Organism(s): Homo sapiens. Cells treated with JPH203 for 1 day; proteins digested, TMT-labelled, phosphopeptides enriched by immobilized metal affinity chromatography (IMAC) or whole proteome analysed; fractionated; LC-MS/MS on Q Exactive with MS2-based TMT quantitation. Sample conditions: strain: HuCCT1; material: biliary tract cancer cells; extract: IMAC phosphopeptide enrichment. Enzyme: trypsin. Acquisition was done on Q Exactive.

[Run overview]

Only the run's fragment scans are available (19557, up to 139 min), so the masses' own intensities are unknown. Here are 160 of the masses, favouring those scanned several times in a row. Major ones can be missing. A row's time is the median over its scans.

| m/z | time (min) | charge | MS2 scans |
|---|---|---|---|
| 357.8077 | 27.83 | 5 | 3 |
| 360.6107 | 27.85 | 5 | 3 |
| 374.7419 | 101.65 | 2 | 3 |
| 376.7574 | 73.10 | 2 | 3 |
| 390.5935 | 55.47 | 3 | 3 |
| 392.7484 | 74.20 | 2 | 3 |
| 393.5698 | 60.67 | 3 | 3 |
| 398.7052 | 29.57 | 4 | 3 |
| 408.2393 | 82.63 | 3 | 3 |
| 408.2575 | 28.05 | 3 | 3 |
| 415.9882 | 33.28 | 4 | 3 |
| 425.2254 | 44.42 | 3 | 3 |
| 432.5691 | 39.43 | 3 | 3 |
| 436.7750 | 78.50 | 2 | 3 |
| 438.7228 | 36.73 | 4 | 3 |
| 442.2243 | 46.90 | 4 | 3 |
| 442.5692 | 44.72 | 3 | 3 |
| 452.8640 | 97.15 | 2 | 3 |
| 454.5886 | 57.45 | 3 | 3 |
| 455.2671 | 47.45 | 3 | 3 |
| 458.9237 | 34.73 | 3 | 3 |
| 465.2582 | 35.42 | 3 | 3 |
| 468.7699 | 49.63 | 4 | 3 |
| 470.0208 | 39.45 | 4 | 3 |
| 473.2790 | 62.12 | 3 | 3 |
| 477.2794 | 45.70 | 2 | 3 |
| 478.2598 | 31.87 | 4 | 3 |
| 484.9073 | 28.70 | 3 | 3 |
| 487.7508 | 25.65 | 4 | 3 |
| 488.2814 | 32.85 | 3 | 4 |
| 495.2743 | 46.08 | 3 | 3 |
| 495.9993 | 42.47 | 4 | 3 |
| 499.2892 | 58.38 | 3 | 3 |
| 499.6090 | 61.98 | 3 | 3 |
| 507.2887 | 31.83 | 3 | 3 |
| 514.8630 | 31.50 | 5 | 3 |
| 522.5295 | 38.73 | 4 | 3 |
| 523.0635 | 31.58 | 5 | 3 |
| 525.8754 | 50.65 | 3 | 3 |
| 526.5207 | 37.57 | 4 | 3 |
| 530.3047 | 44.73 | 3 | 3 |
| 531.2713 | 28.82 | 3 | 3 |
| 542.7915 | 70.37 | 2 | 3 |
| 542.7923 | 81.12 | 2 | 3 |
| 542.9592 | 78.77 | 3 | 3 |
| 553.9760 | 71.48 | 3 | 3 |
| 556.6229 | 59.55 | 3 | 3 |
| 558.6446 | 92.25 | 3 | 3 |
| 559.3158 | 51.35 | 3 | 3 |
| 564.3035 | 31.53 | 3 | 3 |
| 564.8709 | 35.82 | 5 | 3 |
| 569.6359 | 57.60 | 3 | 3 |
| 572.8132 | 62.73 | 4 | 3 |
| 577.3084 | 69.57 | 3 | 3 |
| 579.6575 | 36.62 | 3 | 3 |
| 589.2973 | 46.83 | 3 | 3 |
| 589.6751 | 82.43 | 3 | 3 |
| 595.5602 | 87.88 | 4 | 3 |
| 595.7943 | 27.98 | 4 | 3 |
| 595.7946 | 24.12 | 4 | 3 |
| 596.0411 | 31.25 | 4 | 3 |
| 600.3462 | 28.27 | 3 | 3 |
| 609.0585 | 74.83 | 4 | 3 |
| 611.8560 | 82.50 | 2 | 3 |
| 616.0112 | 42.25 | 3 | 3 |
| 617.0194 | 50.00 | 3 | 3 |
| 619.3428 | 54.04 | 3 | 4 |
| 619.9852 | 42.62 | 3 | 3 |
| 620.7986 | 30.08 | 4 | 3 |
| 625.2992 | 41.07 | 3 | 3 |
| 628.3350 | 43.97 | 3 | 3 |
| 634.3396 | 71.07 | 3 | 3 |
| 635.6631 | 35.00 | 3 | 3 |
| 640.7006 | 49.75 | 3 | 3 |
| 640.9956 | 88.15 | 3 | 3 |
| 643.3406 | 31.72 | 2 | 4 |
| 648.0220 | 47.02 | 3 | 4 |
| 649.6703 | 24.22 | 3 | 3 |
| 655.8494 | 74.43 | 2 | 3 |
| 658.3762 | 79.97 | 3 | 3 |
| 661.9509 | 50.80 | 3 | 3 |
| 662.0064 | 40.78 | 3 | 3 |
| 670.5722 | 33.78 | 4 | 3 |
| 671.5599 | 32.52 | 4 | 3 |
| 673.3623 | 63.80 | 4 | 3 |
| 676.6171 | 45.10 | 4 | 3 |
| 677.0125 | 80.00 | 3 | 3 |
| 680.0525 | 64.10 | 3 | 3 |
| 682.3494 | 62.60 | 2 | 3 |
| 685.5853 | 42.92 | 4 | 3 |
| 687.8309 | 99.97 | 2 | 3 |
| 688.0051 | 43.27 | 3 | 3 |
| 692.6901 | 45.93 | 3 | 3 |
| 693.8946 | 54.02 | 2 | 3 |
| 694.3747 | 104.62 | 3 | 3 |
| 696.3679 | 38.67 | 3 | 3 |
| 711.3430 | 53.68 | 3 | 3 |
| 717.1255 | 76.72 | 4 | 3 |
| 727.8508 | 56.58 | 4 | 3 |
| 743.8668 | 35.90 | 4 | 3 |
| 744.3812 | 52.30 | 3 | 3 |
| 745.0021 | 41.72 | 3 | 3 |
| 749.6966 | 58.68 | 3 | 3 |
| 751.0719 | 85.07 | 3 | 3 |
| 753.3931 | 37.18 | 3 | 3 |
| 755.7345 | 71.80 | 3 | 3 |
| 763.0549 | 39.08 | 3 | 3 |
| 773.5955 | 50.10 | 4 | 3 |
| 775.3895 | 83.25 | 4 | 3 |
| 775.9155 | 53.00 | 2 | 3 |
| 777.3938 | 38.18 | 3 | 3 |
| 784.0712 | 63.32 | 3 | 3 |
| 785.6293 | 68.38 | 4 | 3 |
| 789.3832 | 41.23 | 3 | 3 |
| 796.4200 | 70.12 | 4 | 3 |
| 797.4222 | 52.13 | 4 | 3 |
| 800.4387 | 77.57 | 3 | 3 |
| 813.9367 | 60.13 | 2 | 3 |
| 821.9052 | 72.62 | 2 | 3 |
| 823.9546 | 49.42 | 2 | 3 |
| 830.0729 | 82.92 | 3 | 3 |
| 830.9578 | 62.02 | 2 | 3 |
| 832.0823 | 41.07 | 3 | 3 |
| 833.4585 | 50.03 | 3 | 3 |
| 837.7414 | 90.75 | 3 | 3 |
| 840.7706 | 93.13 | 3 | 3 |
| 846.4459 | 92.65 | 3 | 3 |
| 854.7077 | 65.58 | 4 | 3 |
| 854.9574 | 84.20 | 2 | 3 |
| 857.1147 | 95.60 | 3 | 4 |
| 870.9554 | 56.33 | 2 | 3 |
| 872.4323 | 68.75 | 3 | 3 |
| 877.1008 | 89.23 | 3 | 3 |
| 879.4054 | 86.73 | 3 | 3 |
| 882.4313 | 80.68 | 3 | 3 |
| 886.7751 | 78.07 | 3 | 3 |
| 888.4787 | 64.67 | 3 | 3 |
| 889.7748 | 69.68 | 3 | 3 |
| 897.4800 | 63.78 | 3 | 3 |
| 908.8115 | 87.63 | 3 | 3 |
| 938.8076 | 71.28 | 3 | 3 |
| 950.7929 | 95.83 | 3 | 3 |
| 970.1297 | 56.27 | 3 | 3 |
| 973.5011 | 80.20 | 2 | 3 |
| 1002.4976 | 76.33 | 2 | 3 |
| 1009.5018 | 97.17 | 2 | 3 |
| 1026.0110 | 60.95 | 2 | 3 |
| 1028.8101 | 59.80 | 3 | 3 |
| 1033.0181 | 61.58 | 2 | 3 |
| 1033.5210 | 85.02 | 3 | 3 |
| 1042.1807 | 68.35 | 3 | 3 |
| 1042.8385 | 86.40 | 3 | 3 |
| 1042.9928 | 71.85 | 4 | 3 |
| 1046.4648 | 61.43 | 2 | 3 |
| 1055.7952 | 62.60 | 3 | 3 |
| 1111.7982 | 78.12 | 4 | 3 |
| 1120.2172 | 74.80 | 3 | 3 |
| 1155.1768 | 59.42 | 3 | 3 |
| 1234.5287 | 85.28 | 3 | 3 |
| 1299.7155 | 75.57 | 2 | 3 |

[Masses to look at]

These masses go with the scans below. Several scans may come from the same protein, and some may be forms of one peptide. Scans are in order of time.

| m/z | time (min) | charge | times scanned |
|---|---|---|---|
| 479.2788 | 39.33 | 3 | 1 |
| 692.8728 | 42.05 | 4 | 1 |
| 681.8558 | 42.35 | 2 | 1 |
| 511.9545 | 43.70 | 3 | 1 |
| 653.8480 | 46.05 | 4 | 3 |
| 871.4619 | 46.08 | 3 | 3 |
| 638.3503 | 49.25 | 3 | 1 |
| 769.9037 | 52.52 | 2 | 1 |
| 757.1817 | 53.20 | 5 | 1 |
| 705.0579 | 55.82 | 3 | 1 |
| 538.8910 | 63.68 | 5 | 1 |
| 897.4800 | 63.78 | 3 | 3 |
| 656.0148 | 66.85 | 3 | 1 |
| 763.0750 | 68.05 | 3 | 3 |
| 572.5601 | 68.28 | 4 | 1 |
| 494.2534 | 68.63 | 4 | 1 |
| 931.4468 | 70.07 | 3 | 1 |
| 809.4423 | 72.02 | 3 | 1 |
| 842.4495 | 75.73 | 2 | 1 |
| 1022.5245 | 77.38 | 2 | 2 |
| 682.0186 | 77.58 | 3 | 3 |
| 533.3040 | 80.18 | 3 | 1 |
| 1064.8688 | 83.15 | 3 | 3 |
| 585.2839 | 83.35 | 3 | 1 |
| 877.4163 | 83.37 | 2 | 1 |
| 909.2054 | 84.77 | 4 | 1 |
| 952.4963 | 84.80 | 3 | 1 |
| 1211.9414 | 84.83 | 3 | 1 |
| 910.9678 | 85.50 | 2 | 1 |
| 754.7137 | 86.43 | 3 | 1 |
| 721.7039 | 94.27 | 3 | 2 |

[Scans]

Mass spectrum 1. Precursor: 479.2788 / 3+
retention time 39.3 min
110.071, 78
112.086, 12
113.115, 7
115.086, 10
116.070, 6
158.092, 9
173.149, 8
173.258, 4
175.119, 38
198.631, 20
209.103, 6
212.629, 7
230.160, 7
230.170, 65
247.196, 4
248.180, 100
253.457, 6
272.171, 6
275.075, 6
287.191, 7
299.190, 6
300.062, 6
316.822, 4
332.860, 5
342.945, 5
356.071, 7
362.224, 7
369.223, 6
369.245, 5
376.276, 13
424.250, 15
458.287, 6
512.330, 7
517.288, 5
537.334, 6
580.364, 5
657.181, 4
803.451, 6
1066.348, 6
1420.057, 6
Call: (tmt)-GHISIRS(ph)K(tmt) [30%]; (tmt)-GHIS(ph)IRSK(tmt) [20%]
Positional isomers that this scan does not fully resolve.
Protein: Histone acetyltransferase KAT6A (KAT6A, Q92794), if the peptide is right
Ion assignments (best match):
H immonium	110.071
R-NH3 immonium	112.086
b2 2+	212.629
cleaved tag	230.170
b1	287.191
y1	376.276
b2	424.250
b3	537.334

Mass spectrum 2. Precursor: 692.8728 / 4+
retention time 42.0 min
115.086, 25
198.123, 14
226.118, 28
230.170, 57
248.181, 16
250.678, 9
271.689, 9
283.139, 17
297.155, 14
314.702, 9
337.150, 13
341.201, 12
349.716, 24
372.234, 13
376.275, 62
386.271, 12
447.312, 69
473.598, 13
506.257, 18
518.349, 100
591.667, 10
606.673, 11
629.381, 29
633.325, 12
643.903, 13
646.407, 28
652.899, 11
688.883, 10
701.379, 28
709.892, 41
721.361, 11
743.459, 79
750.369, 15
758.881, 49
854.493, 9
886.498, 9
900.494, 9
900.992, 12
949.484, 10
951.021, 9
Call: (tmt)-RRSS(ph)PSARPPDVPGQQPQAAK(tmt) [80%]; (tmt)-RRS(ph)SPSARPPDVPGQQPQAAK(tmt) [15%]
Positional isomers that this scan does not fully resolve.
Protein: E3 ubiquitin-protein ligase ZFP91 (ZFP91, Q96JP5)
Ion assignments (best match):
internal-QP-CO	198.123
internal-QP	226.118
cleaved tag	230.170
b2 2+	271.689
internal-PGQ	283.139
internal-PQA	297.155
b4-H3PO4 2+	349.716
y5 2+	372.234
y1	376.275
b1	386.271
y2	447.312
b11 3+	506.257
y3	518.349
y4-NH3	629.381
b15 3+	633.325
y4	646.407
b11-H3PO4 2+	709.892
y5	743.459
b11-NH3 2+	750.369
b11 2+	758.881
y6-NH3	854.493
b15-H3PO4 2+	900.494
b15-H3PO4 2+ M+1	900.992
b15 2+	949.484

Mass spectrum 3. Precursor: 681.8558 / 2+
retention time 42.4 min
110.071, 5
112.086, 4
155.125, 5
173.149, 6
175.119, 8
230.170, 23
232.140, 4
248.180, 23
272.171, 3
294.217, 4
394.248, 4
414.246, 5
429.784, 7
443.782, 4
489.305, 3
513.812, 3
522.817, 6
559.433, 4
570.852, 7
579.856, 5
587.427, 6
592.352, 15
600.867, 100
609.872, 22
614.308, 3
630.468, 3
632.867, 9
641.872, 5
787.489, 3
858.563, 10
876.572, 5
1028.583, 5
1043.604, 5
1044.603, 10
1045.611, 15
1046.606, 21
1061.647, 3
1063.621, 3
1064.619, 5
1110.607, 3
Call: (tmt)-K(tmt)MS(ph)VM(ox)GR [90%]
Protein: Pogo transposable element with ZNF domain (POGZ, Q7Z3K3)
Ion assignments:
R-NH3 immonium	112.086
y1	175.119
cleaved tag	230.170
y2	232.140
y4-CH4SO	414.246
b4-H3PO4 2+	443.782
a1	559.433
b1	587.427
precursor-H3PO4 2+	632.867
b3-H3PO4	787.489

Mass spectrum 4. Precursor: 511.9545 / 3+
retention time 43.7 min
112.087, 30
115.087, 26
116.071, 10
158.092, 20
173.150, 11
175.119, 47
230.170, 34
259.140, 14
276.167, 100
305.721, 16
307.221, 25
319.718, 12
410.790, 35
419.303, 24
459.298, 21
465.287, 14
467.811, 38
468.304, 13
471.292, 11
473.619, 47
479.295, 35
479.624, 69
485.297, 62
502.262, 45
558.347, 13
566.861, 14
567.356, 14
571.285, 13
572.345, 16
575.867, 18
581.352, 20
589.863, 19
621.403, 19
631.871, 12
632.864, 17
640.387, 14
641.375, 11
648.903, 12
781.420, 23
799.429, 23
Call: (tmt)-LRRPLS(ph)PETR [99%]
Protein: Rho GTPase-activating protein 23 (ARHGAP23, Q9P227)
Ion assignments:
R-NH3 immonium	112.087
y1-NH3	158.092
y1	175.119
cleaved tag	230.170
y2-NH3	259.140
y2	276.167
b3-NH3 2+	319.718
b6-H3PO4 2+	467.811
precursor-H3PO4 3+	479.295
y4	502.262
y5-H3PO4	571.285
y7-H3PO4	781.420

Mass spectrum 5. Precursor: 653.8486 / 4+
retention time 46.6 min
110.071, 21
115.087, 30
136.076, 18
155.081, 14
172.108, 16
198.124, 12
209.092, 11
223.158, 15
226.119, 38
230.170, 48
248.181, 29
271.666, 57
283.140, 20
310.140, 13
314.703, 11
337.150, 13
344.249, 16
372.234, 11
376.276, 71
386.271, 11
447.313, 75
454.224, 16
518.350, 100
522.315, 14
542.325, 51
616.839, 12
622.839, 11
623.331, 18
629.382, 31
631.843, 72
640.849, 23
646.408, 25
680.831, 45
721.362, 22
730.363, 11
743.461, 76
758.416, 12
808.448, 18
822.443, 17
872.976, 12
Call: (tmt)-RSS(ph)PSARPPDVPGQQPQAAK(tmt) [85%]; (tmt)-RS(ph)SPSARPPDVPGQQPQAAK(tmt) [10%]
Positional isomers that this scan does not fully resolve.
Protein: E3 ubiquitin-protein ligase ZFP91 (ZFP91, Q96JP5)
Ion assignments (best match):
internal-PG	155.081
internal-QP-CO	198.124
internal-QP	226.119
cleaved tag	230.170
b3-H3PO4 2+	271.666
internal-PGQ	283.140
internal-PPD	310.140
y5 2+	372.234
y1	376.276
b1	386.271
y2	447.313
b10 3+	454.224
y3	518.350
b3-H3PO4	542.325
y4-NH3	629.382
b10-H3PO4 2+	631.843
y4	646.408
b10 2+	680.831
b11-H2O 2+	721.362
b11 2+	730.363
y5	743.461
b13-H3PO4 2+	758.416
b14-H3PO4 2+	822.443

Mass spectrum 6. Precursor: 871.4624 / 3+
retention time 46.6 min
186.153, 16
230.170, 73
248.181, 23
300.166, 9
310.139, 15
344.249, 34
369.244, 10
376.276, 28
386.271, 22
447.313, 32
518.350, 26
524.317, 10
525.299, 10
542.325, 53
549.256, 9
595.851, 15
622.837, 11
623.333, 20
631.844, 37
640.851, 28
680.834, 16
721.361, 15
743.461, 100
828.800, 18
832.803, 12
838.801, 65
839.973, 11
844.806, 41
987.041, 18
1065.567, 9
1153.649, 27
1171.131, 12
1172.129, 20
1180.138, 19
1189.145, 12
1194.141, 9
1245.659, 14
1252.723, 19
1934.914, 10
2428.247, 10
The same neutral mass as scan 5, at another charge and at about the same time. Recurring here: that scan's b1, b10 2+, y1, y2, y3 and y5.
Call: (tmt)-RSS(ph)PSARPPDVPGQQPQAAK(tmt) [85%]
Protein: E3 ubiquitin-protein ligase ZFP91 (ZFP91, Q96JP5)
Ion assignments:
cleaved tag	230.170
internal-PPD	310.139
y1	376.276
b1	386.271
y2	447.313
y3	518.350
b3-H3PO4	542.325
b10-H3PO4 2+	631.844
b10 2+	680.834
b11-H2O 2+	721.361
y5	743.461
precursor-H3PO4 3+	838.801
y17 2+	987.041
y9	1153.649
y10	1252.723

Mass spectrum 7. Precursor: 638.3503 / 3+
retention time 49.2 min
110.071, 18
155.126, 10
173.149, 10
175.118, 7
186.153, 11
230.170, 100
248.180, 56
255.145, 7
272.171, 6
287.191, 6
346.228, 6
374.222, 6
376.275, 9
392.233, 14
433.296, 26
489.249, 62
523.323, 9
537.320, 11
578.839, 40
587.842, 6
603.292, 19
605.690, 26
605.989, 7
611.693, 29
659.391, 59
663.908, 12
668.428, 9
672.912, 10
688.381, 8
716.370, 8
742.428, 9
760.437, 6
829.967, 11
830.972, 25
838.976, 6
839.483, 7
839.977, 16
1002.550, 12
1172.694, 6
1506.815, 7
Call: (tmt)-GSNNLK(tmt)T(ph)PEGK(tmt) via the M+1 peak [50%]; (tmt)-GS(ph)N(deam)NLK(tmt)TPEGK(tmt) [30%]; (tmt)-GS(ph)NN(deam)LK(tmt)TPEGK(tmt) [10%]; (tmt)-GS(ph)NNLK(tmt)TPEGK(tmt) via the M+1 peak [5%]
Protein: Elongin-A (ELOA, Q14241)
Ion assignments (best match):
cleaved tag	230.170
b1	287.191
a2	346.228
b2	374.222
y1	376.275
y2	433.296
y4	659.391
y8-H3PO4 2+	663.908
y5-H3PO4	742.428

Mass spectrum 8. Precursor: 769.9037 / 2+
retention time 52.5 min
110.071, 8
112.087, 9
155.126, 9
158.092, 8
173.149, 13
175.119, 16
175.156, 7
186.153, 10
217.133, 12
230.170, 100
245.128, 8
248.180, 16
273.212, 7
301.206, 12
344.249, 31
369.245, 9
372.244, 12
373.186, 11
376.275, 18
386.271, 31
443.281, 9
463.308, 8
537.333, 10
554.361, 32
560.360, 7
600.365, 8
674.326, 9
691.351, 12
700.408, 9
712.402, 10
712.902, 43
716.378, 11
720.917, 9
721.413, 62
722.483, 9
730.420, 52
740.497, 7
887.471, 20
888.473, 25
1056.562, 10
Call: (tmt)-RVS(ph)PVPFQSGR [90%]
Protein: Mitogen-activated protein kinase kinase kinase 1 (MAP3K1, Q13233)
Ion assignments:
R-NH3 immonium	112.087
y1-NH3	158.092
y1	175.119
cleaved tag	230.170
b1	386.271
b3-H3PO4	554.361
y6-NH3	674.326
y6	691.351
precursor-H3PO4 2+	720.917
y8	887.471

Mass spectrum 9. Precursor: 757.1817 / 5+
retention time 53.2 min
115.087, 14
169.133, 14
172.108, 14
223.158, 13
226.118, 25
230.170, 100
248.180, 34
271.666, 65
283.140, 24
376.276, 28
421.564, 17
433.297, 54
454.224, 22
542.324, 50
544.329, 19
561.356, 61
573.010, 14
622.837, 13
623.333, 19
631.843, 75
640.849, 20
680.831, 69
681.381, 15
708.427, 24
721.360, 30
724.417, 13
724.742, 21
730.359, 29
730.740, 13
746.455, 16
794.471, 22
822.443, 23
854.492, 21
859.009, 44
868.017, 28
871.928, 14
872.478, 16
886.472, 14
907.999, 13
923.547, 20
Against scan 5, the neutral mass is about 1169.51 Da heavier. Recurring here: that scan's b10 2+, b10 3+, b11 2+ and y1.
Call: (tmt)-RSS(ph)PSARPPDVPGQQPQAAK(tmt)S(ph)PS(ph)PVQGK(tmt) [80%]; (tmt)-RS(ph)SPSARPPDVPGQQPQAAK(tmt)S(ph)PS(ph)PVQGK(tmt) [10%]
Positional isomers that this scan does not fully resolve.
Protein: E3 ubiquitin-protein ligase ZFP91 (ZFP91, Q96JP5)
Ion assignments (best match):
internal-QP	226.118
cleaved tag	230.170
b3-H3PO4 2+	271.666
internal-PGQ	283.140
y1	376.276
y2	433.297
b10 3+	454.224
b3-H3PO4	542.324
y3-NH3	544.329
y3	561.356
b10-H3PO4 2+	631.843
b10 2+	680.831
b11-H3PO4 2+	681.381
b11-H2O 2+	721.360
b11 2+	730.359
b14-H3PO4 2+	822.443
b15-H3PO4 2+	886.472
y13-H3PO4 2+	907.999
y7-H3PO4	923.547

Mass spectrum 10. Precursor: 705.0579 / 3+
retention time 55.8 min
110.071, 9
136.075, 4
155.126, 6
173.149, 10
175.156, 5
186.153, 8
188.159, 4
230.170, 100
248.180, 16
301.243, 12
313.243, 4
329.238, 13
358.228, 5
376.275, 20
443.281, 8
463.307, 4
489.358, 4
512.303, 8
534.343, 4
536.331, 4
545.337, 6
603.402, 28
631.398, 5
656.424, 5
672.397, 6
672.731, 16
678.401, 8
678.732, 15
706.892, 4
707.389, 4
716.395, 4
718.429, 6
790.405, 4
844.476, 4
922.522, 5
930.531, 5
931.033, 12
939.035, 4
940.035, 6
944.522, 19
Call: (tmt)-VNS(ph)TTK(tmt)PEDGGLK(tmt) [80%]; (tmt)-VNST(ph)TK(tmt)PEDGGLK(tmt) [10%]; (tmt)-VNSTT(ph)K(tmt)PEDGGLK(tmt) [10%]
Positional isomers that this scan does not fully resolve.
Protein: DDB1- and CUL4-associated factor 1 (DCAF1, Q9Y4B6)
Ion assignments (best match):
cleaved tag	230.170
a1	301.243
b1	329.238
y1	376.275
b2	443.281
y2	489.358
b3-H3PO4	512.303
b6-H3PO4 2+	536.331
y4	603.402
precursor-H3PO4 3+	672.397
b9-H3PO4 2+	706.892
b9-H3PO4 2+ M+1	707.389
y5	718.429
y7	944.522

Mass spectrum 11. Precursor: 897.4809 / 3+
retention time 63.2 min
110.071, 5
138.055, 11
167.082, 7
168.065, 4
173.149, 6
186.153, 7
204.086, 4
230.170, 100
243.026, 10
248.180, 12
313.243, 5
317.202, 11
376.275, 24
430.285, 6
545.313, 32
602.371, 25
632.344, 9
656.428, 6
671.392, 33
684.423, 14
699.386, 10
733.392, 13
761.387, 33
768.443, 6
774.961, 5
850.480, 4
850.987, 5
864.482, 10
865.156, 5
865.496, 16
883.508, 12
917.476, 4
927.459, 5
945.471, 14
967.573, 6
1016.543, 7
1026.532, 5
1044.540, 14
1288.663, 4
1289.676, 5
Call: (tmt)-SLDSEPSVPSAAK(tmt)PPS(ph)PEK(tmt) [99%]
Protein: Pogo transposable element with ZNF domain (POGZ, Q7Z3K3)
Ion assignments:
cleaved tag	230.170
b1	317.202
y1	376.275
b2	430.285
b3	545.313
y3	602.371
b4	632.344
y4-H3PO4	671.392
internal-PSAAK(tmt)	684.423
a5	733.392
b5	761.387
y5-H3PO4	768.443
y11-H3PO4 2+	774.961
b13 2+	864.482
y6-H3PO4	865.496
a7	917.476
b7-H2O	927.459
b7	945.471
a8	1016.543
b8-H2O	1026.532
b8	1044.540

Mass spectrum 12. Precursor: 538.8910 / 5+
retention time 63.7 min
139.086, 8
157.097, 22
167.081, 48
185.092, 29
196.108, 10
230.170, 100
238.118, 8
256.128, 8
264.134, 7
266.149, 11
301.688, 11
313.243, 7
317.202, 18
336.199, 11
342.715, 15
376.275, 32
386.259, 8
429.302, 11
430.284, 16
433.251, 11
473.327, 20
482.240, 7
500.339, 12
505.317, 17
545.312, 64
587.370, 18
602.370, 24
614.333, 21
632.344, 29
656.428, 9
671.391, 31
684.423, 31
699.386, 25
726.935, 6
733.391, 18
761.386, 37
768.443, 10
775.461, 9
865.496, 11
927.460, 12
Same neutral mass as scan 11, in a different charge state and at about the same time. The peaks in common include that scan's b1, b2, b3, b4, b5, y1 and y3.
Call: (tmt)-SLDSEPSVPSAAK(tmt)PPS(ph)PEK(tmt) [99%]
Protein: Pogo transposable element with ZNF domain (POGZ, Q7Z3K3)
Ion assignments:
internal-PS-CO	157.097
internal-PS-H2O	167.081
internal-PS	185.092
cleaved tag	230.170
internal-PSA-H2O	238.118
internal-PSA	256.128
y3 2+	301.688
b1	317.202
y4-H3PO4 2+	336.199
y1	376.275
internal-AK(tmt)	429.302
b2	430.284
y6-H3PO4 2+	433.251
y6 2+	482.240
internal-AAK(tmt)	500.339
y2	505.317
b3	545.312
internal-SAAK(tmt)	587.370
y3	602.370
b4-H2O	614.333
b4	632.344
y4-H3PO4	671.391
internal-PSAAK(tmt)	684.423
a5	733.391
b5	761.386
y5-H3PO4	768.443
y6-H3PO4	865.496
b7-H2O	927.460

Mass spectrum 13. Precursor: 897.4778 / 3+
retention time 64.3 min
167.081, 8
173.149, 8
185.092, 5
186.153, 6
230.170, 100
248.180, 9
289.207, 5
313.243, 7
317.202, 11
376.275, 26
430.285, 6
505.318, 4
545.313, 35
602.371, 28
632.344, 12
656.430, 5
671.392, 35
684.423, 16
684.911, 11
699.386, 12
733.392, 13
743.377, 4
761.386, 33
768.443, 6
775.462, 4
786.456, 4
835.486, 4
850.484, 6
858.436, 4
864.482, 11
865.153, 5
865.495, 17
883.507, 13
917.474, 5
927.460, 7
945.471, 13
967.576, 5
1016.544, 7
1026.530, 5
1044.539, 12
The same neutral mass as scan 12, in a different charge state. Shared peaks include scan 12's b1, b2, b3, b4, b5, y1, y2 and y3.
Call: (tmt)-SLDSEPSVPSAAK(tmt)PPS(ph)PEK(tmt) [55%]; (tmt)-SLDSEPSVPS(ph)AAK(tmt)PPSPEK(tmt) [40%]
Positional isomers that this scan does not fully resolve.
Protein: Pogo transposable element with ZNF domain (POGZ, Q7Z3K3)
Ion assignments (best match):
internal-PS-H2O	167.081
internal-PS	185.092
cleaved tag	230.170
a1	289.207
b1	317.202
y1	376.275
b2	430.285
y2	505.318
b3	545.313
y3	602.371
b4	632.344
y4-H3PO4	671.392
internal-PSAAK(tmt)	684.423
a5	733.392
b5-H2O	743.377
b5	761.386
y5-H3PO4	768.443
b6	858.436
b13 2+	864.482
y6-H3PO4	865.495
a7	917.474
b7-H2O	927.460
b7	945.471
a8	1016.544
b8-H2O	1026.530
b8	1044.539

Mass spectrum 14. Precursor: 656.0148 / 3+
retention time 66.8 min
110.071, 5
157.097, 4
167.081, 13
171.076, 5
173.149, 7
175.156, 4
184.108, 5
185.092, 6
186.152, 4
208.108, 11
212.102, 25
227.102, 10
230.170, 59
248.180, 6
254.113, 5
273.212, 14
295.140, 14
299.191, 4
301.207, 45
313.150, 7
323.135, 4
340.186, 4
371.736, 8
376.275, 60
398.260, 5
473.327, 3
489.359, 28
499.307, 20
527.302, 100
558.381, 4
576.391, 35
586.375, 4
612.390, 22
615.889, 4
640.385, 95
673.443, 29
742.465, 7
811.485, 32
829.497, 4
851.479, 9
Call: (tmt)-APELPNTSSS(ph)PSLK(tmt) [90%]
Protein: Transcription factor SOX-13 (SOX13, Q9UN79)
Ion assignments:
internal-PS-CO	157.097
internal-PS-H2O	167.081
internal-PN-CO	184.108
internal-PS	185.092
internal-PN	212.102
internal-PE	227.102
cleaved tag	230.170
a1	273.212
internal-PNT-H2O	295.140
b1	301.207
internal-PNT	313.150
internal-PEL	340.186
y5-H3PO4 2+	371.736
y1	376.275
b2	398.260
y2	489.359
a3	499.307
b3	527.302
y3-H2O	558.381
y3	576.391
a4	612.390
b4	640.385
y4	673.443
y5-H3PO4	742.465
y6-H3PO4	829.497
b6	851.479

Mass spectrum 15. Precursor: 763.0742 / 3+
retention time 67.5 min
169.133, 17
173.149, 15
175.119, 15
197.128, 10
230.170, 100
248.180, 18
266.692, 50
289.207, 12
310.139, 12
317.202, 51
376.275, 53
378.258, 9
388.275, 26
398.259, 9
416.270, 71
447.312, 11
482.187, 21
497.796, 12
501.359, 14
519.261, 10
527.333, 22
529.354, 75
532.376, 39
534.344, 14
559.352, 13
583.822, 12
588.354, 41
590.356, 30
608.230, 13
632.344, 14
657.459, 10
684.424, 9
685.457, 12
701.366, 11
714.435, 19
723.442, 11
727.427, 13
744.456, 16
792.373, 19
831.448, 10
Call: (tmt)-SVLPPDGN(deam)GS(ph)PVLPDK(tmt)R [70%]; (tmt)-SVLPPDGNGS(ph)PVLPDK(tmt)R via the M+1 peak [20%]
Deamidation and a 13C precursor both add about 1 Da.
Protein: ADP-ribosylation factor-like protein 6-interacting protein 6 (ARL6IP6, Q8N6S5)
Ion assignments (best match):
internal-PV-CO	169.133
y1	175.119
internal-PV	197.128
cleaved tag	230.170
y2 2+	266.692
a1	289.207
internal-PPD	310.139
b1	317.202
a2	388.275
b2-H2O	398.259
b2	416.270
internal-PPDGN(deam)	482.187
a3	501.359
y7 2+	527.333
b3	529.354
y2	532.376
y9-H3PO4 2+	590.356
y4-NH3	727.427
y4	744.456

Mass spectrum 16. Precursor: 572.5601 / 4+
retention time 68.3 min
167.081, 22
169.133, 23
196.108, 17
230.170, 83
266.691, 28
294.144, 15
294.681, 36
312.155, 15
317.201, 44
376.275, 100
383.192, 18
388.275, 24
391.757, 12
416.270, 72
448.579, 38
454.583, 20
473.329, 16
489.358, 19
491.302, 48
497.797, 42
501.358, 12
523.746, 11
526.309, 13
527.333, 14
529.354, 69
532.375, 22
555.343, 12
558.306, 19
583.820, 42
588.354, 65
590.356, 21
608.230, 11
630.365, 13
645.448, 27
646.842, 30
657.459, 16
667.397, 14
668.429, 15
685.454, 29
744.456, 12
Call: (tmt)-RSVLPPDGN(deam)GS(ph)PVLPDK(tmt) [90%]
Protein: ADP-ribosylation factor-like protein 6-interacting protein 6 (ARL6IP6, Q8N6S5)
Ion assignments:
cleaved tag	230.170
y3 2+	294.681
y1	376.275
b5 2+	391.757
y2	491.302
b7 2+	497.797
b8 2+	526.309
b3-NH3	555.343
b9 2+	583.820
y3	588.354
b11-H3PO4 2+	646.842
a4	657.459
b4-NH3	668.429
b4	685.454

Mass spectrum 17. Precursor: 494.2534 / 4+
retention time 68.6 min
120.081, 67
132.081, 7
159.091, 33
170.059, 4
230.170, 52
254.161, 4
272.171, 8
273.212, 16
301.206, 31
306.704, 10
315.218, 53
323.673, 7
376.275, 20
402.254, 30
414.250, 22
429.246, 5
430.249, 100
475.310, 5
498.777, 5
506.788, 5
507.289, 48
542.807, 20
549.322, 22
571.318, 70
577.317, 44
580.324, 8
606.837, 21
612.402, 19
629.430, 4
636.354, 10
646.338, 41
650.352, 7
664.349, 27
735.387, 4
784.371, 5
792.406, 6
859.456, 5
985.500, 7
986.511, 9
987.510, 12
Call: (tmt)-AEFSAGAWS(ph)EPRK(tmt) [99%]
Protein: ADP-ribosylation factor-like protein 6-interacting protein 6 (ARL6IP6, Q8N6S5)
Ion assignments:
F immonium	120.081
W immonium	159.091
cleaved tag	230.170
internal-PR	254.161
a1	273.212
b1	301.206
y3-NH3 2+	306.704
y3 2+	315.218
y1	376.275
a2	402.254
y5-H3PO4 2+	414.250
b2	430.249
y6-H3PO4 2+	507.289
y7-H3PO4 2+	542.807
a3	549.322
y8-H3PO4 2+	571.318
b3	577.317
y9-H3PO4 2+	606.837
y3-NH3	612.402
y3	629.430
a4	636.354
b4-H2O	646.338
y10-H3PO4 2+	650.352
b4	664.349
b5	735.387
b6	792.406

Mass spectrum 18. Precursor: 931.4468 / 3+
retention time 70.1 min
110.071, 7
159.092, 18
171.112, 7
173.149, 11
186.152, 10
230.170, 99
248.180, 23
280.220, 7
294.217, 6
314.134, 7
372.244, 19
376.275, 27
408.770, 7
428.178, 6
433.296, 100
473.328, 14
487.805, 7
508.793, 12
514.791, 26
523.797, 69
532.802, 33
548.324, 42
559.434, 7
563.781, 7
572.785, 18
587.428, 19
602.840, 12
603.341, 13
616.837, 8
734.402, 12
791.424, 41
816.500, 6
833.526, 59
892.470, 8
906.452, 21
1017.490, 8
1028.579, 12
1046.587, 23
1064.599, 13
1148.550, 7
Call: (tmt)-K(tmt)SS(ph)TSDWPTDNQDGWDGK(tmt) via the M+1 peak [70%]; (tmt)-K(tmt)S(ph)STSDWPTDNQDGWDGK(tmt) via the M+1 peak [20%]
Positional isomers that this scan does not fully resolve.
Protein: Histone acetyltransferase KAT6A (KAT6A, Q92794)
Ion assignments (best match):
W immonium	159.092
cleaved tag	230.170
b1 2+	294.217
internal-PTD	314.134
b3-H3PO4 2+	372.244
y1	376.275
internal-PTDN	428.178
y2	433.296
b6-H3PO4 2+	523.797
y3	548.324
a1	559.434
b6-H2O 2+	563.781
b6 2+	572.785
b1	587.428
b7-H3PO4 2+	616.837
y4	734.402
y5	791.424
y6	906.452
y7-NH3	1017.490
b6-H3PO4	1046.587
y8	1148.550

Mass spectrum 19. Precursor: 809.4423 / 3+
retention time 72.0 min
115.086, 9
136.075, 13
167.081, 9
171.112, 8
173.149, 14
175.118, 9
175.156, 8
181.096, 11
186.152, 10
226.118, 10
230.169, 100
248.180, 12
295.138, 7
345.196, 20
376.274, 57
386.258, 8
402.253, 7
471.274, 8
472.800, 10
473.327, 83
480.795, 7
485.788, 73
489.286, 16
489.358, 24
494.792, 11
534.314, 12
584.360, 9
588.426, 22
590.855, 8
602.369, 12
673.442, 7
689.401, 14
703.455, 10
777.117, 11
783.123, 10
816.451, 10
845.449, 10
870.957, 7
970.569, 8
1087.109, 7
Call: (tmt)-DAGK(tmt)GT(ph)PLTNTEDVLK(tmt) [99%]
Protein: DNA-directed RNA polymerase III subunit RPC7 (POLR3G, O15318)
Ion assignments:
cleaved tag	230.169
b1	345.196
y1	376.274
b6-H3PO4 2+	485.788
y2	489.358
b7-H3PO4 2+	534.314
y3	588.426
b8-H3PO4 2+	590.855
y4	703.455
b13-H3PO4 2+	870.957
b6-H3PO4	970.569

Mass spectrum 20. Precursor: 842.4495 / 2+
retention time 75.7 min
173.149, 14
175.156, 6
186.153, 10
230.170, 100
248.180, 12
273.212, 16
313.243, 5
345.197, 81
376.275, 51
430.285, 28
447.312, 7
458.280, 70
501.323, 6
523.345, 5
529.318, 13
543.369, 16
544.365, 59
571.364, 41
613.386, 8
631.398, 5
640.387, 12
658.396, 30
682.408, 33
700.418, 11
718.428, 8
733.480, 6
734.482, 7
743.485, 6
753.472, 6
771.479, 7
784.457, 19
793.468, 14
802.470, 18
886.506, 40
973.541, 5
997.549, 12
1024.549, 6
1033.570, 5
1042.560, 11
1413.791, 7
Call: (tmt)-DLISLDSS(ph)PAK(tmt) [90%]; (tmt)-DLISLDS(ph)SPAK(tmt) [10%]
Positional isomers that this scan does not fully resolve.
Protein: Transcription factor SOX-13 (SOX13, Q9UN79)
Ion assignments (best match):
cleaved tag	230.170
b1	345.197
y1	376.275
a2	430.285
y2	447.312
b2	458.280
a3	543.369
y3	544.365
b3	571.364
y4-H3PO4	613.386
b4-H2O	640.387
b4	658.396
y5-H3PO4	700.418
a5	743.485
b5-H2O	753.472
b5	771.479
precursor-H3PO4 2+	793.468
b6	886.506
b7	973.541
b8-H3PO4	1042.560

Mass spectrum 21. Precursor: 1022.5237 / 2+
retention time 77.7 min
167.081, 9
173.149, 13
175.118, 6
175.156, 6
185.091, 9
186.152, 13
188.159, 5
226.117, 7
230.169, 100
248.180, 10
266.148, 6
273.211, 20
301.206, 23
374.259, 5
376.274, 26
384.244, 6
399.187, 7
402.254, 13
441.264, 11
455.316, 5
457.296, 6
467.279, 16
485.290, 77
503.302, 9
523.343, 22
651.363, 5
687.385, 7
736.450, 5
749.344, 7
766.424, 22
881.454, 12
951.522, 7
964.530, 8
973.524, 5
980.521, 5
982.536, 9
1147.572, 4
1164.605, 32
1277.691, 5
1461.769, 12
Call: (tmt)-ATT(ph)PSLPSVDNEFK(tmt) [90%]; (tmt)-ATTPS(ph)LPSVDNEFK(tmt) [10%]
Positional isomers that this scan does not fully resolve.
Protein: Actin remodeling regulator NHS (NHS, Q6T4R5)
Ion assignments (best match):
internal-PS-H2O	167.081
internal-PS	185.091
cleaved tag	230.169
a1	273.211
b1	301.206
a2	374.259
y1	376.274
b2-H2O	384.244
internal-PSVD	399.187
b2	402.254
b3-H3PO4	485.290
y2	523.343
b5-H2O	749.344
y4	766.424
y5	881.454
precursor-H3PO4 2+	973.524
y6	980.521
y8-NH3	1147.572
y8	1164.605
y9	1277.691
y11	1461.769

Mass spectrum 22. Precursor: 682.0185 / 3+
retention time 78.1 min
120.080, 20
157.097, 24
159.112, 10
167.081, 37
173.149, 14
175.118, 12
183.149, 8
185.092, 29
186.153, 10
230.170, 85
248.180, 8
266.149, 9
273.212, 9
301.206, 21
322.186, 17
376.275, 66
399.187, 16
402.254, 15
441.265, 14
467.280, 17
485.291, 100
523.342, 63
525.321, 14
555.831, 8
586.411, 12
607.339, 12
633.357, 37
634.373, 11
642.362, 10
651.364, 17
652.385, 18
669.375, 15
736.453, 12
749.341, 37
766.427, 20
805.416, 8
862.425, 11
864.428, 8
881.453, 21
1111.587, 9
The same neutral mass as scan 21, in a different charge state and at about the same time. The peaks in common include that scan's b1, b2, y1, y2, y4 and y5.
Call: (tmt)-ATT(ph)PSLPSVDNEFK(tmt) [98%]
Protein: Actin remodeling regulator NHS (NHS, Q6T4R5)
Ion assignments:
F immonium	120.080
internal-PS-CO	157.097
internal-PS-H2O	167.081
internal-PS	185.092
cleaved tag	230.170
a1	273.212
b1	301.206
y1	376.275
internal-PSVD	399.187
b2	402.254
b3-H3PO4	485.291
y2	523.342
y3-H2O	634.373
y3	652.385
b5-H3PO4	669.375
b5-H2O	749.341
y4	766.427
b6-H2O	862.425
y5-NH3	864.428
y5	881.453

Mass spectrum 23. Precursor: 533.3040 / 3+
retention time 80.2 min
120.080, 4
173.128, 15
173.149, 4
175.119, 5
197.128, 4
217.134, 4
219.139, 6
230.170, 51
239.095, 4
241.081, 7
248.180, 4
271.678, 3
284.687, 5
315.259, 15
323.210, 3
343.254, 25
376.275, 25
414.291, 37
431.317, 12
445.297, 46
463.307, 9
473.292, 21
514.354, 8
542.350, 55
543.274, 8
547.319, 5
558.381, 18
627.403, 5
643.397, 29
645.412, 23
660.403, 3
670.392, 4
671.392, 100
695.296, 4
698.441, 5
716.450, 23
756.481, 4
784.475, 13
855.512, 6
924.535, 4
Call: (tmt)-IAQEIASLS(ph)K(tmt) [99%]
Protein: RalA-binding protein 1 (RALBP1, Q15311)
Ion assignments:
cleaved tag	230.170
a1	315.259
y4-H3PO4 2+	323.210
b1	343.254
y1	376.275
b2	414.291
y2-H3PO4	445.297
a3	514.354
b3	542.350
y2	543.274
y3-H3PO4	558.381
a4	643.397
y4-H3PO4	645.412
b4	671.392
y5-H3PO4	716.450
a5	756.481
b5	784.475
b6	855.512
b7-H2O	924.535

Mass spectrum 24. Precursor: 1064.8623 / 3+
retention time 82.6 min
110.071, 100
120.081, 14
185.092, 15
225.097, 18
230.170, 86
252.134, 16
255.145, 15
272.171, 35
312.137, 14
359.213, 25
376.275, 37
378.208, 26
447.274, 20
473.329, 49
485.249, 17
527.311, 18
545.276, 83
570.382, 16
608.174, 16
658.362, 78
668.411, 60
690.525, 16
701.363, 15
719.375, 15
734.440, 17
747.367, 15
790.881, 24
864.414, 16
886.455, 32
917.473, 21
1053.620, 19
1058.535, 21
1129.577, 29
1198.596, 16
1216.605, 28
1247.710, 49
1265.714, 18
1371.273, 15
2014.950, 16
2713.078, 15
Call: (tmt)-EADLPMTAASHS(ph)SAFTPVTAAASPVSLPR via the M+1 peak [40%]; (tmt)-EADLPMTAASHSS(ph)AFTPVTAAASPVSLPR via the M+1 peak [30%]; (tmt)-EADLPMTAASHSSAFTPVTAAAS(ph)PVSLPR via the M+1 peak [15%]
Positional isomers that this scan does not fully resolve.
Protein: DDB1- and CUL4-associated factor 1 (DCAF1, Q9Y4B6)
Ion assignments (best match):
H immonium	110.071
F immonium	120.081
internal-SP	185.092
internal-SH	225.097
cleaved tag	230.170
y2-NH3	255.145
y2	272.171
b1	359.213
b3	545.276
b4	658.362
y6	668.411
b14-H3PO4 2+	790.881
b15-H3PO4 2+	864.414
b6	886.455
b8	1058.535
b9	1129.577
b10-H2O	1198.596
b10	1216.605
y13-H2O	1247.710
y13	1265.714

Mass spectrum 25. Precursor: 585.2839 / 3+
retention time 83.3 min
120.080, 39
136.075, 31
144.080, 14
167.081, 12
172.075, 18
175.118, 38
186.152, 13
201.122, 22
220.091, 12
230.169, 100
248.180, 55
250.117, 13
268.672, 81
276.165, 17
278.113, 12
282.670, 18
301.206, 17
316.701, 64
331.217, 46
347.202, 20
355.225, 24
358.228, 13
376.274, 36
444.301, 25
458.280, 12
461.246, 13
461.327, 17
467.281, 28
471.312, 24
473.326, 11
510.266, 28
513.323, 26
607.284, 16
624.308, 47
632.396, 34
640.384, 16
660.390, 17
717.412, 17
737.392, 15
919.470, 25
Call: (tmt)-TLS(ph)FGSDLNYATR [98%]
Protein: Eukaryotic translation initiation factor 3 subunit A (EIF3A, Q14152)
Ion assignments:
F immonium	120.080
Y immonium	136.075
y1	175.118
cleaved tag	230.169
y2	276.165
b1	331.217
y3	347.202
b2	444.301
y4	510.266
b3-H3PO4	513.323
y5-NH3	607.284
y5	624.308
b4-H3PO4	660.390
b5-H3PO4	717.412
y6	737.392
b7-H3PO4	919.470

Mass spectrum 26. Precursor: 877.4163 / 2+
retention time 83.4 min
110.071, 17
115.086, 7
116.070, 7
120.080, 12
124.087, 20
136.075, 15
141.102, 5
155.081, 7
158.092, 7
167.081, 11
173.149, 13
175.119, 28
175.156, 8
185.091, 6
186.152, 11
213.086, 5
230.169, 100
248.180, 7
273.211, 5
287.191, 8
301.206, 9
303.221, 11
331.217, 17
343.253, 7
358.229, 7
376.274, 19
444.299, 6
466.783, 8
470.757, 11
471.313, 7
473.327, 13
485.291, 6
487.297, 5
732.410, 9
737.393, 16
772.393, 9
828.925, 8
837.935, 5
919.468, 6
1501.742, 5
Call: (tmt)-TLSFGS(ph)DLNYATR [45%]; (tmt)-TLS(ph)FGSDLNYATR [45%]
Positional isomers that this scan does not fully resolve.
Protein: Eukaryotic translation initiation factor 3 subunit A (EIF3A, Q14152)
Ion assignments (best match):
F immonium	120.080
Y immonium	136.075
y1-NH3	158.092
y1	175.119
cleaved tag	230.169
a1	303.221
b1	331.217
b2	444.299
y6	737.393
b7-H3PO4	919.468

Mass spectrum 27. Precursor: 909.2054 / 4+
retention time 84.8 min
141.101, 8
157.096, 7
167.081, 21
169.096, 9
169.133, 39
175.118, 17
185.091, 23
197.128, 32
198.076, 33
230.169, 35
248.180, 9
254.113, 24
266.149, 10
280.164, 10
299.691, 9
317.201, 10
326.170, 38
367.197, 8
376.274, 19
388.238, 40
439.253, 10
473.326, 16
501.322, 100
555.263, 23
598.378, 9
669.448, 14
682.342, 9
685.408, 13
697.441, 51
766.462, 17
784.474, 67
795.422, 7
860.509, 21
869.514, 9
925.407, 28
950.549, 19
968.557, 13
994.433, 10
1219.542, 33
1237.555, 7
Call: (tmt)-SALPVSPSISSAPVPVEIENLPQS(ph)PGTDQHDR [85%]
Protein: Band 4.1-like protein 5 (EPB41L5, Q9HCM4)
Ion assignments:
internal-AP-CO	141.101
internal-SP-CO	157.096
internal-SP-H2O	167.081
internal-AP	169.096
internal-PV-CO	169.133
y1	175.118
internal-SP	185.091
internal-PV	197.128
cleaved tag	230.169
b1	317.201
internal-PVE	326.170
b2	388.238
internal-PVEI	439.253
a3	473.326
b3	501.322
y4	555.263
b4	598.378
a5	669.448
internal-PVEIEN	682.342
b5	697.441
b6-H2O	766.462
b6	784.474
y8	925.407
b8-H2O	950.549
b8	968.557
y9-H3PO4	994.433
y11-H3PO4	1219.542

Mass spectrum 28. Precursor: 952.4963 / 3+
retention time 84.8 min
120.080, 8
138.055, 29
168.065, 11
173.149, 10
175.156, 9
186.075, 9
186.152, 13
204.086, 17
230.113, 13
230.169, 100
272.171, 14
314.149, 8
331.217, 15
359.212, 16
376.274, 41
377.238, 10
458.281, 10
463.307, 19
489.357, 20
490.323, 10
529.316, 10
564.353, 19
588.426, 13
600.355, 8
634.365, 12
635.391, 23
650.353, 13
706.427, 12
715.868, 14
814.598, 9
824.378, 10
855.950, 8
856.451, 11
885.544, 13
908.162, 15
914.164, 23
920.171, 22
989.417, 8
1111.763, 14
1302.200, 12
Call: (tmt)-TS(ph)SEEEDSRREEPSLLLVLK(tmt) [40%]; (tmt)-TSS(ph)EEEDSRREEPSLLLVLK(tmt) [40%]; (tmt)-T(ph)SSEEEDSRREEPSLLLVLK(tmt) [5%]
Positional isomers that this scan does not fully resolve.
Protein: Inositol hexakisphosphate and diphosphoinositol-pentakisphosphate kinase 2 (PPIP5K2, O43314)
Ion assignments (best match):
cleaved tag	230.169
b1	331.217
y1	376.274
y2	489.357
y3	588.426
y5	814.598
b7-H3PO4	989.417
y8	1111.763

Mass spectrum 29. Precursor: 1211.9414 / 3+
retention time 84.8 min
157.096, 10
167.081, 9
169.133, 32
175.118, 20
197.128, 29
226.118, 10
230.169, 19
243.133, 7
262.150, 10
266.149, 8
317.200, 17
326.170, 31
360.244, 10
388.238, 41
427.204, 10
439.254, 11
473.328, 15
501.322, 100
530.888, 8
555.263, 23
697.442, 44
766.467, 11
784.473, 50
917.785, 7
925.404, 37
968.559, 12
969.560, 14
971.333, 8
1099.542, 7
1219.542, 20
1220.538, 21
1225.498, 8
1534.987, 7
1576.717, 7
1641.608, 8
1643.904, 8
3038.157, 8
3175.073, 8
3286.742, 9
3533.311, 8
Same neutral mass as scan 27, in a different charge state and at about the same time. Shared peaks include that scan's b2, b3, b5, b6, b8, y1, y4 and y8.
Call: (tmt)-SALPVSPSISSAPVPVEIENLPQS(ph)PGTDQHDR [85%]
Protein: Band 4.1-like protein 5 (EPB41L5, Q9HCM4)
Ion assignments:
internal-PV-CO	169.133
y1	175.118
internal-PV	197.128
internal-PQ	226.118
cleaved tag	230.169
internal-EI	243.133
b1	317.200
internal-PVE	326.170
a2	360.244
b2	388.238
y3	427.204
internal-PVEI	439.254
a3	473.328
b3	501.322
y4	555.263
b5	697.442
b6-H2O	766.467
b6	784.473
y8	925.404
b8	968.559
b8 M+1	969.560
y11-H3PO4	1219.542
y11-H3PO4 M+1	1220.538

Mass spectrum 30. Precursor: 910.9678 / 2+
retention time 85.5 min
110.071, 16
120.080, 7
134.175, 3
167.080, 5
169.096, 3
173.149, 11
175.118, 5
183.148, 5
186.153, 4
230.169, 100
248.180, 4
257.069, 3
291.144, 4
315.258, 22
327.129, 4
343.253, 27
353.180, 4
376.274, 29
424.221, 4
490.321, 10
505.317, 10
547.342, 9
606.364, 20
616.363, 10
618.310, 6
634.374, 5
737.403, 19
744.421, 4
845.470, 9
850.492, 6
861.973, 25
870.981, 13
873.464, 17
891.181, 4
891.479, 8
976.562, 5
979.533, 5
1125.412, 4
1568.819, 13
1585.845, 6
Call: (tmt)-LFGS(ph)QEIMTEK(tmt) [99%]
Protein: Histone acetyltransferase KAT6A (KAT6A, Q92794)
Ion assignments:
F immonium	120.080
cleaved tag	230.169
a1	315.258
b1	343.253
y1	376.274
b2	490.321
y2	505.317
b3	547.342
y3	606.364
b4-H3PO4	616.363
y4	737.403
b5-H3PO4	744.421
y5	850.492
precursor-H3PO4 2+	861.973
b6-H3PO4	873.464
y6	979.533

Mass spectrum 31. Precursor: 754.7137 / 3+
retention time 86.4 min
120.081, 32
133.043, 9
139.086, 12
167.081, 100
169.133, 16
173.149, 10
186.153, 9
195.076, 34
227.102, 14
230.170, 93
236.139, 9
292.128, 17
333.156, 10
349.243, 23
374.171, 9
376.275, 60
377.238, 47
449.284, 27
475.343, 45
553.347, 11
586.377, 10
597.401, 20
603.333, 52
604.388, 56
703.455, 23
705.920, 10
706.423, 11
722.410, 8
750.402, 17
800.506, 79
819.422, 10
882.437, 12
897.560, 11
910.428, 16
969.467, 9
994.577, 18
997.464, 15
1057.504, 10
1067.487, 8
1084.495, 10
Call: no peptide assigned

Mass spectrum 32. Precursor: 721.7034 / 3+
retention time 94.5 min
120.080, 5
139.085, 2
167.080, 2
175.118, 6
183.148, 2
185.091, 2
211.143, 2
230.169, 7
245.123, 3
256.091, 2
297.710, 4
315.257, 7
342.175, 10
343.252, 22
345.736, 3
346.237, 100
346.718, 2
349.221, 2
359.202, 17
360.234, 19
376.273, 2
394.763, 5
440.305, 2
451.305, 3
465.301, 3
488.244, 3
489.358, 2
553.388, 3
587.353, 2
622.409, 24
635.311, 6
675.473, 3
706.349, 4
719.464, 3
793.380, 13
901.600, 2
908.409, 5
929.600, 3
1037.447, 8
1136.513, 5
Call: (tmt)-LPLS(ph)PPLVEDSAFEPSR [99%]
Protein: Molybdopterin synthase catalytic subunit (MOCS2, O96007)
Ion assignments:
F immonium	120.080
internal-PS-H2O	167.080
y1	175.118
internal-PL-CO	183.148
internal-PS	185.091
internal-PL	211.143
cleaved tag	230.169
y2-NH3	245.123
a1	315.257
y3-NH3	342.175
b1	343.252
y3	359.202
b2	440.305
y4	488.244
b3	553.388
b4-H3PO4	622.409
y5	635.311
y6	706.349
b5-H3PO4	719.464
y7	793.380
y8	908.409
b7-H3PO4	929.600
y9	1037.447
y10	1136.513

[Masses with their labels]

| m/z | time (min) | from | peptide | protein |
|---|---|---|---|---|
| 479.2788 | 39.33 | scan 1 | (tmt)-GHISIRS(ph)K(tmt) (only a guess) | KAT6A, if the peptide is right |
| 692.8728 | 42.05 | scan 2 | (tmt)-RRSS(ph)PSARPPDVPGQQPQAAK(tmt) (site uncertain) | ZFP91 |
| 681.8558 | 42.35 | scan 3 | (tmt)-K(tmt)MS(ph)VM(ox)GR | POGZ |
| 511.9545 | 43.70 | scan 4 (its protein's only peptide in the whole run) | (tmt)-LRRPLS(ph)PETR | ARHGAP23 (rests on one peptide) |
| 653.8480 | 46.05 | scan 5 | (tmt)-RSS(ph)PSARPPDVPGQQPQAAK(tmt) (site uncertain) | ZFP91 |
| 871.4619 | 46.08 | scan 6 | (tmt)-RSS(ph)PSARPPDVPGQQPQAAK(tmt) | ZFP91 |
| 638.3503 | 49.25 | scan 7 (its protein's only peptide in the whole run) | (tmt)-GSNNLK(tmt)T(ph)PEGK(tmt) via the M+1 peak (modification uncertain) | ELOA (rests on one peptide) |
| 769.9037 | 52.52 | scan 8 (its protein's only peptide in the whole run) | (tmt)-RVS(ph)PVPFQSGR | MAP3K1 (rests on one peptide) |
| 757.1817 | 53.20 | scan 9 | (tmt)-RSS(ph)PSARPPDVPGQQPQAAK(tmt)S(ph)PS(ph)PVQGK(tmt) (site uncertain) | ZFP91 |
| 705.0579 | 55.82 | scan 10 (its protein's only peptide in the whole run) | (tmt)-VNS(ph)TTK(tmt)PEDGGLK(tmt) (site uncertain) | DCAF1 (rests on one peptide) |
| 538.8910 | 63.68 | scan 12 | (tmt)-SLDSEPSVPSAAK(tmt)PPS(ph)PEK(tmt) | POGZ |
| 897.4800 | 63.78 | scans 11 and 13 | (tmt)-SLDSEPSVPSAAK(tmt)PPS(ph)PEK(tmt) | POGZ |
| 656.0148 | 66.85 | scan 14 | (tmt)-APELPNTSSS(ph)PSLK(tmt) | SOX13 |
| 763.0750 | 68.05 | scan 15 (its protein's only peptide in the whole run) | (tmt)-SVLPPDGN(deam)GS(ph)PVLPDK(tmt)R (uncertain) | ARL6IP6 (rests on one peptide) |
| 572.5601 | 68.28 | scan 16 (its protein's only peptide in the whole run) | (tmt)-RSVLPPDGN(deam)GS(ph)PVLPDK(tmt) | ARL6IP6 (rests on one peptide) |
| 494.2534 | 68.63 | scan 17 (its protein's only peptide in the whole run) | (tmt)-AEFSAGAWS(ph)EPRK(tmt) | ARL6IP6 (rests on one peptide) |
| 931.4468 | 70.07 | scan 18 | (tmt)-K(tmt)SS(ph)TSDWPTDNQDGWDGK(tmt) via the M+1 peak (site uncertain) | KAT6A |
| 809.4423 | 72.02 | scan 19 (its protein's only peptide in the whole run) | (tmt)-DAGK(tmt)GT(ph)PLTNTEDVLK(tmt) | POLR3G (rests on one peptide) |
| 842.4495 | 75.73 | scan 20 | (tmt)-DLISLDSS(ph)PAK(tmt) (site uncertain) | SOX13 |
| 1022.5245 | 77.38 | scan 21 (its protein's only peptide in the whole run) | (tmt)-ATT(ph)PSLPSVDNEFK(tmt) (site uncertain) | NHS (rests on one peptide) |
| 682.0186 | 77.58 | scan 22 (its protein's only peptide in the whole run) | (tmt)-ATT(ph)PSLPSVDNEFK(tmt) | NHS (rests on one peptide) |
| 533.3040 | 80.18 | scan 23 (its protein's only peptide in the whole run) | (tmt)-IAQEIASLS(ph)K(tmt) | RALBP1 (rests on one peptide) |
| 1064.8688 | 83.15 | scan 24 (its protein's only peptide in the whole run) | (tmt)-EADLPMTAASHS(ph)SAFTPVTAAASPVSLPR via the M+1 peak (site uncertain) | DCAF1 (rests on one peptide) |
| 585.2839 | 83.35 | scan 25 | (tmt)-TLS(ph)FGSDLNYATR | EIF3A |
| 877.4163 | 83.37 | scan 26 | (tmt)-TLSFGS(ph)DLNYATR (site uncertain) | EIF3A |
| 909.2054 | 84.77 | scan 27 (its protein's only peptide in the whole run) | (tmt)-SALPVSPSISSAPVPVEIENLPQS(ph)PGTDQHDR | EPB41L5 (rests on one peptide) |
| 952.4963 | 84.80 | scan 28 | (tmt)-TS(ph)SEEEDSRREEPSLLLVLK(tmt) (site uncertain) | PPIP5K2 |
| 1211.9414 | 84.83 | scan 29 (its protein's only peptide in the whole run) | (tmt)-SALPVSPSISSAPVPVEIENLPQS(ph)PGTDQHDR | EPB41L5 (rests on one peptide) |
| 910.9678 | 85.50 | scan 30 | (tmt)-LFGS(ph)QEIMTEK(tmt) | KAT6A |
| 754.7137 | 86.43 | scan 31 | not assigned | - |
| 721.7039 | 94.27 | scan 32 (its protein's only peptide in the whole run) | (tmt)-LPLS(ph)PPLVEDSAFEPSR | MOCS2 (rests on one peptide) |

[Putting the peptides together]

- Scans 2, 5, 6 and 9: 3 peptides of E3 ubiquitin-protein ligase ZFP91 (ZFP91, Q96JP5). These scans cover residues 80-108 of its 570 residues.
- Scans 3, 11, 12 and 13: 2 peptides of Pogo transposable element with ZNF domain (POGZ, Q7Z3K3). These scans cover residues 410-428 and 744-750 of its 1410 residues.
- Scans 10 and 24: 2 peptides of DDB1- and CUL4-associated factor 1 (DCAF1, Q9Y4B6). These scans cover residues 253-265 and 873-901 of its 1507 residues.
- Scans 14 and 20: 2 peptides of Transcription factor SOX-13 (SOX13, Q9UN79). These scans cover residues 301-314 and 379-389 of its 622 residues.
- Scans 15, 16 and 17: 3 peptides of ADP-ribosylation factor-like protein 6-interacting protein 6 (ARL6IP6, Q8N6S5). These scans cover residues 57-87 of its 226 residues.
- Scans 18 and 30: 2 peptides of Histone acetyltransferase KAT6A (KAT6A, Q92794). These scans cover residues 446-463 and 470-480 of its 2004 residues. Scan 1 may belong here too.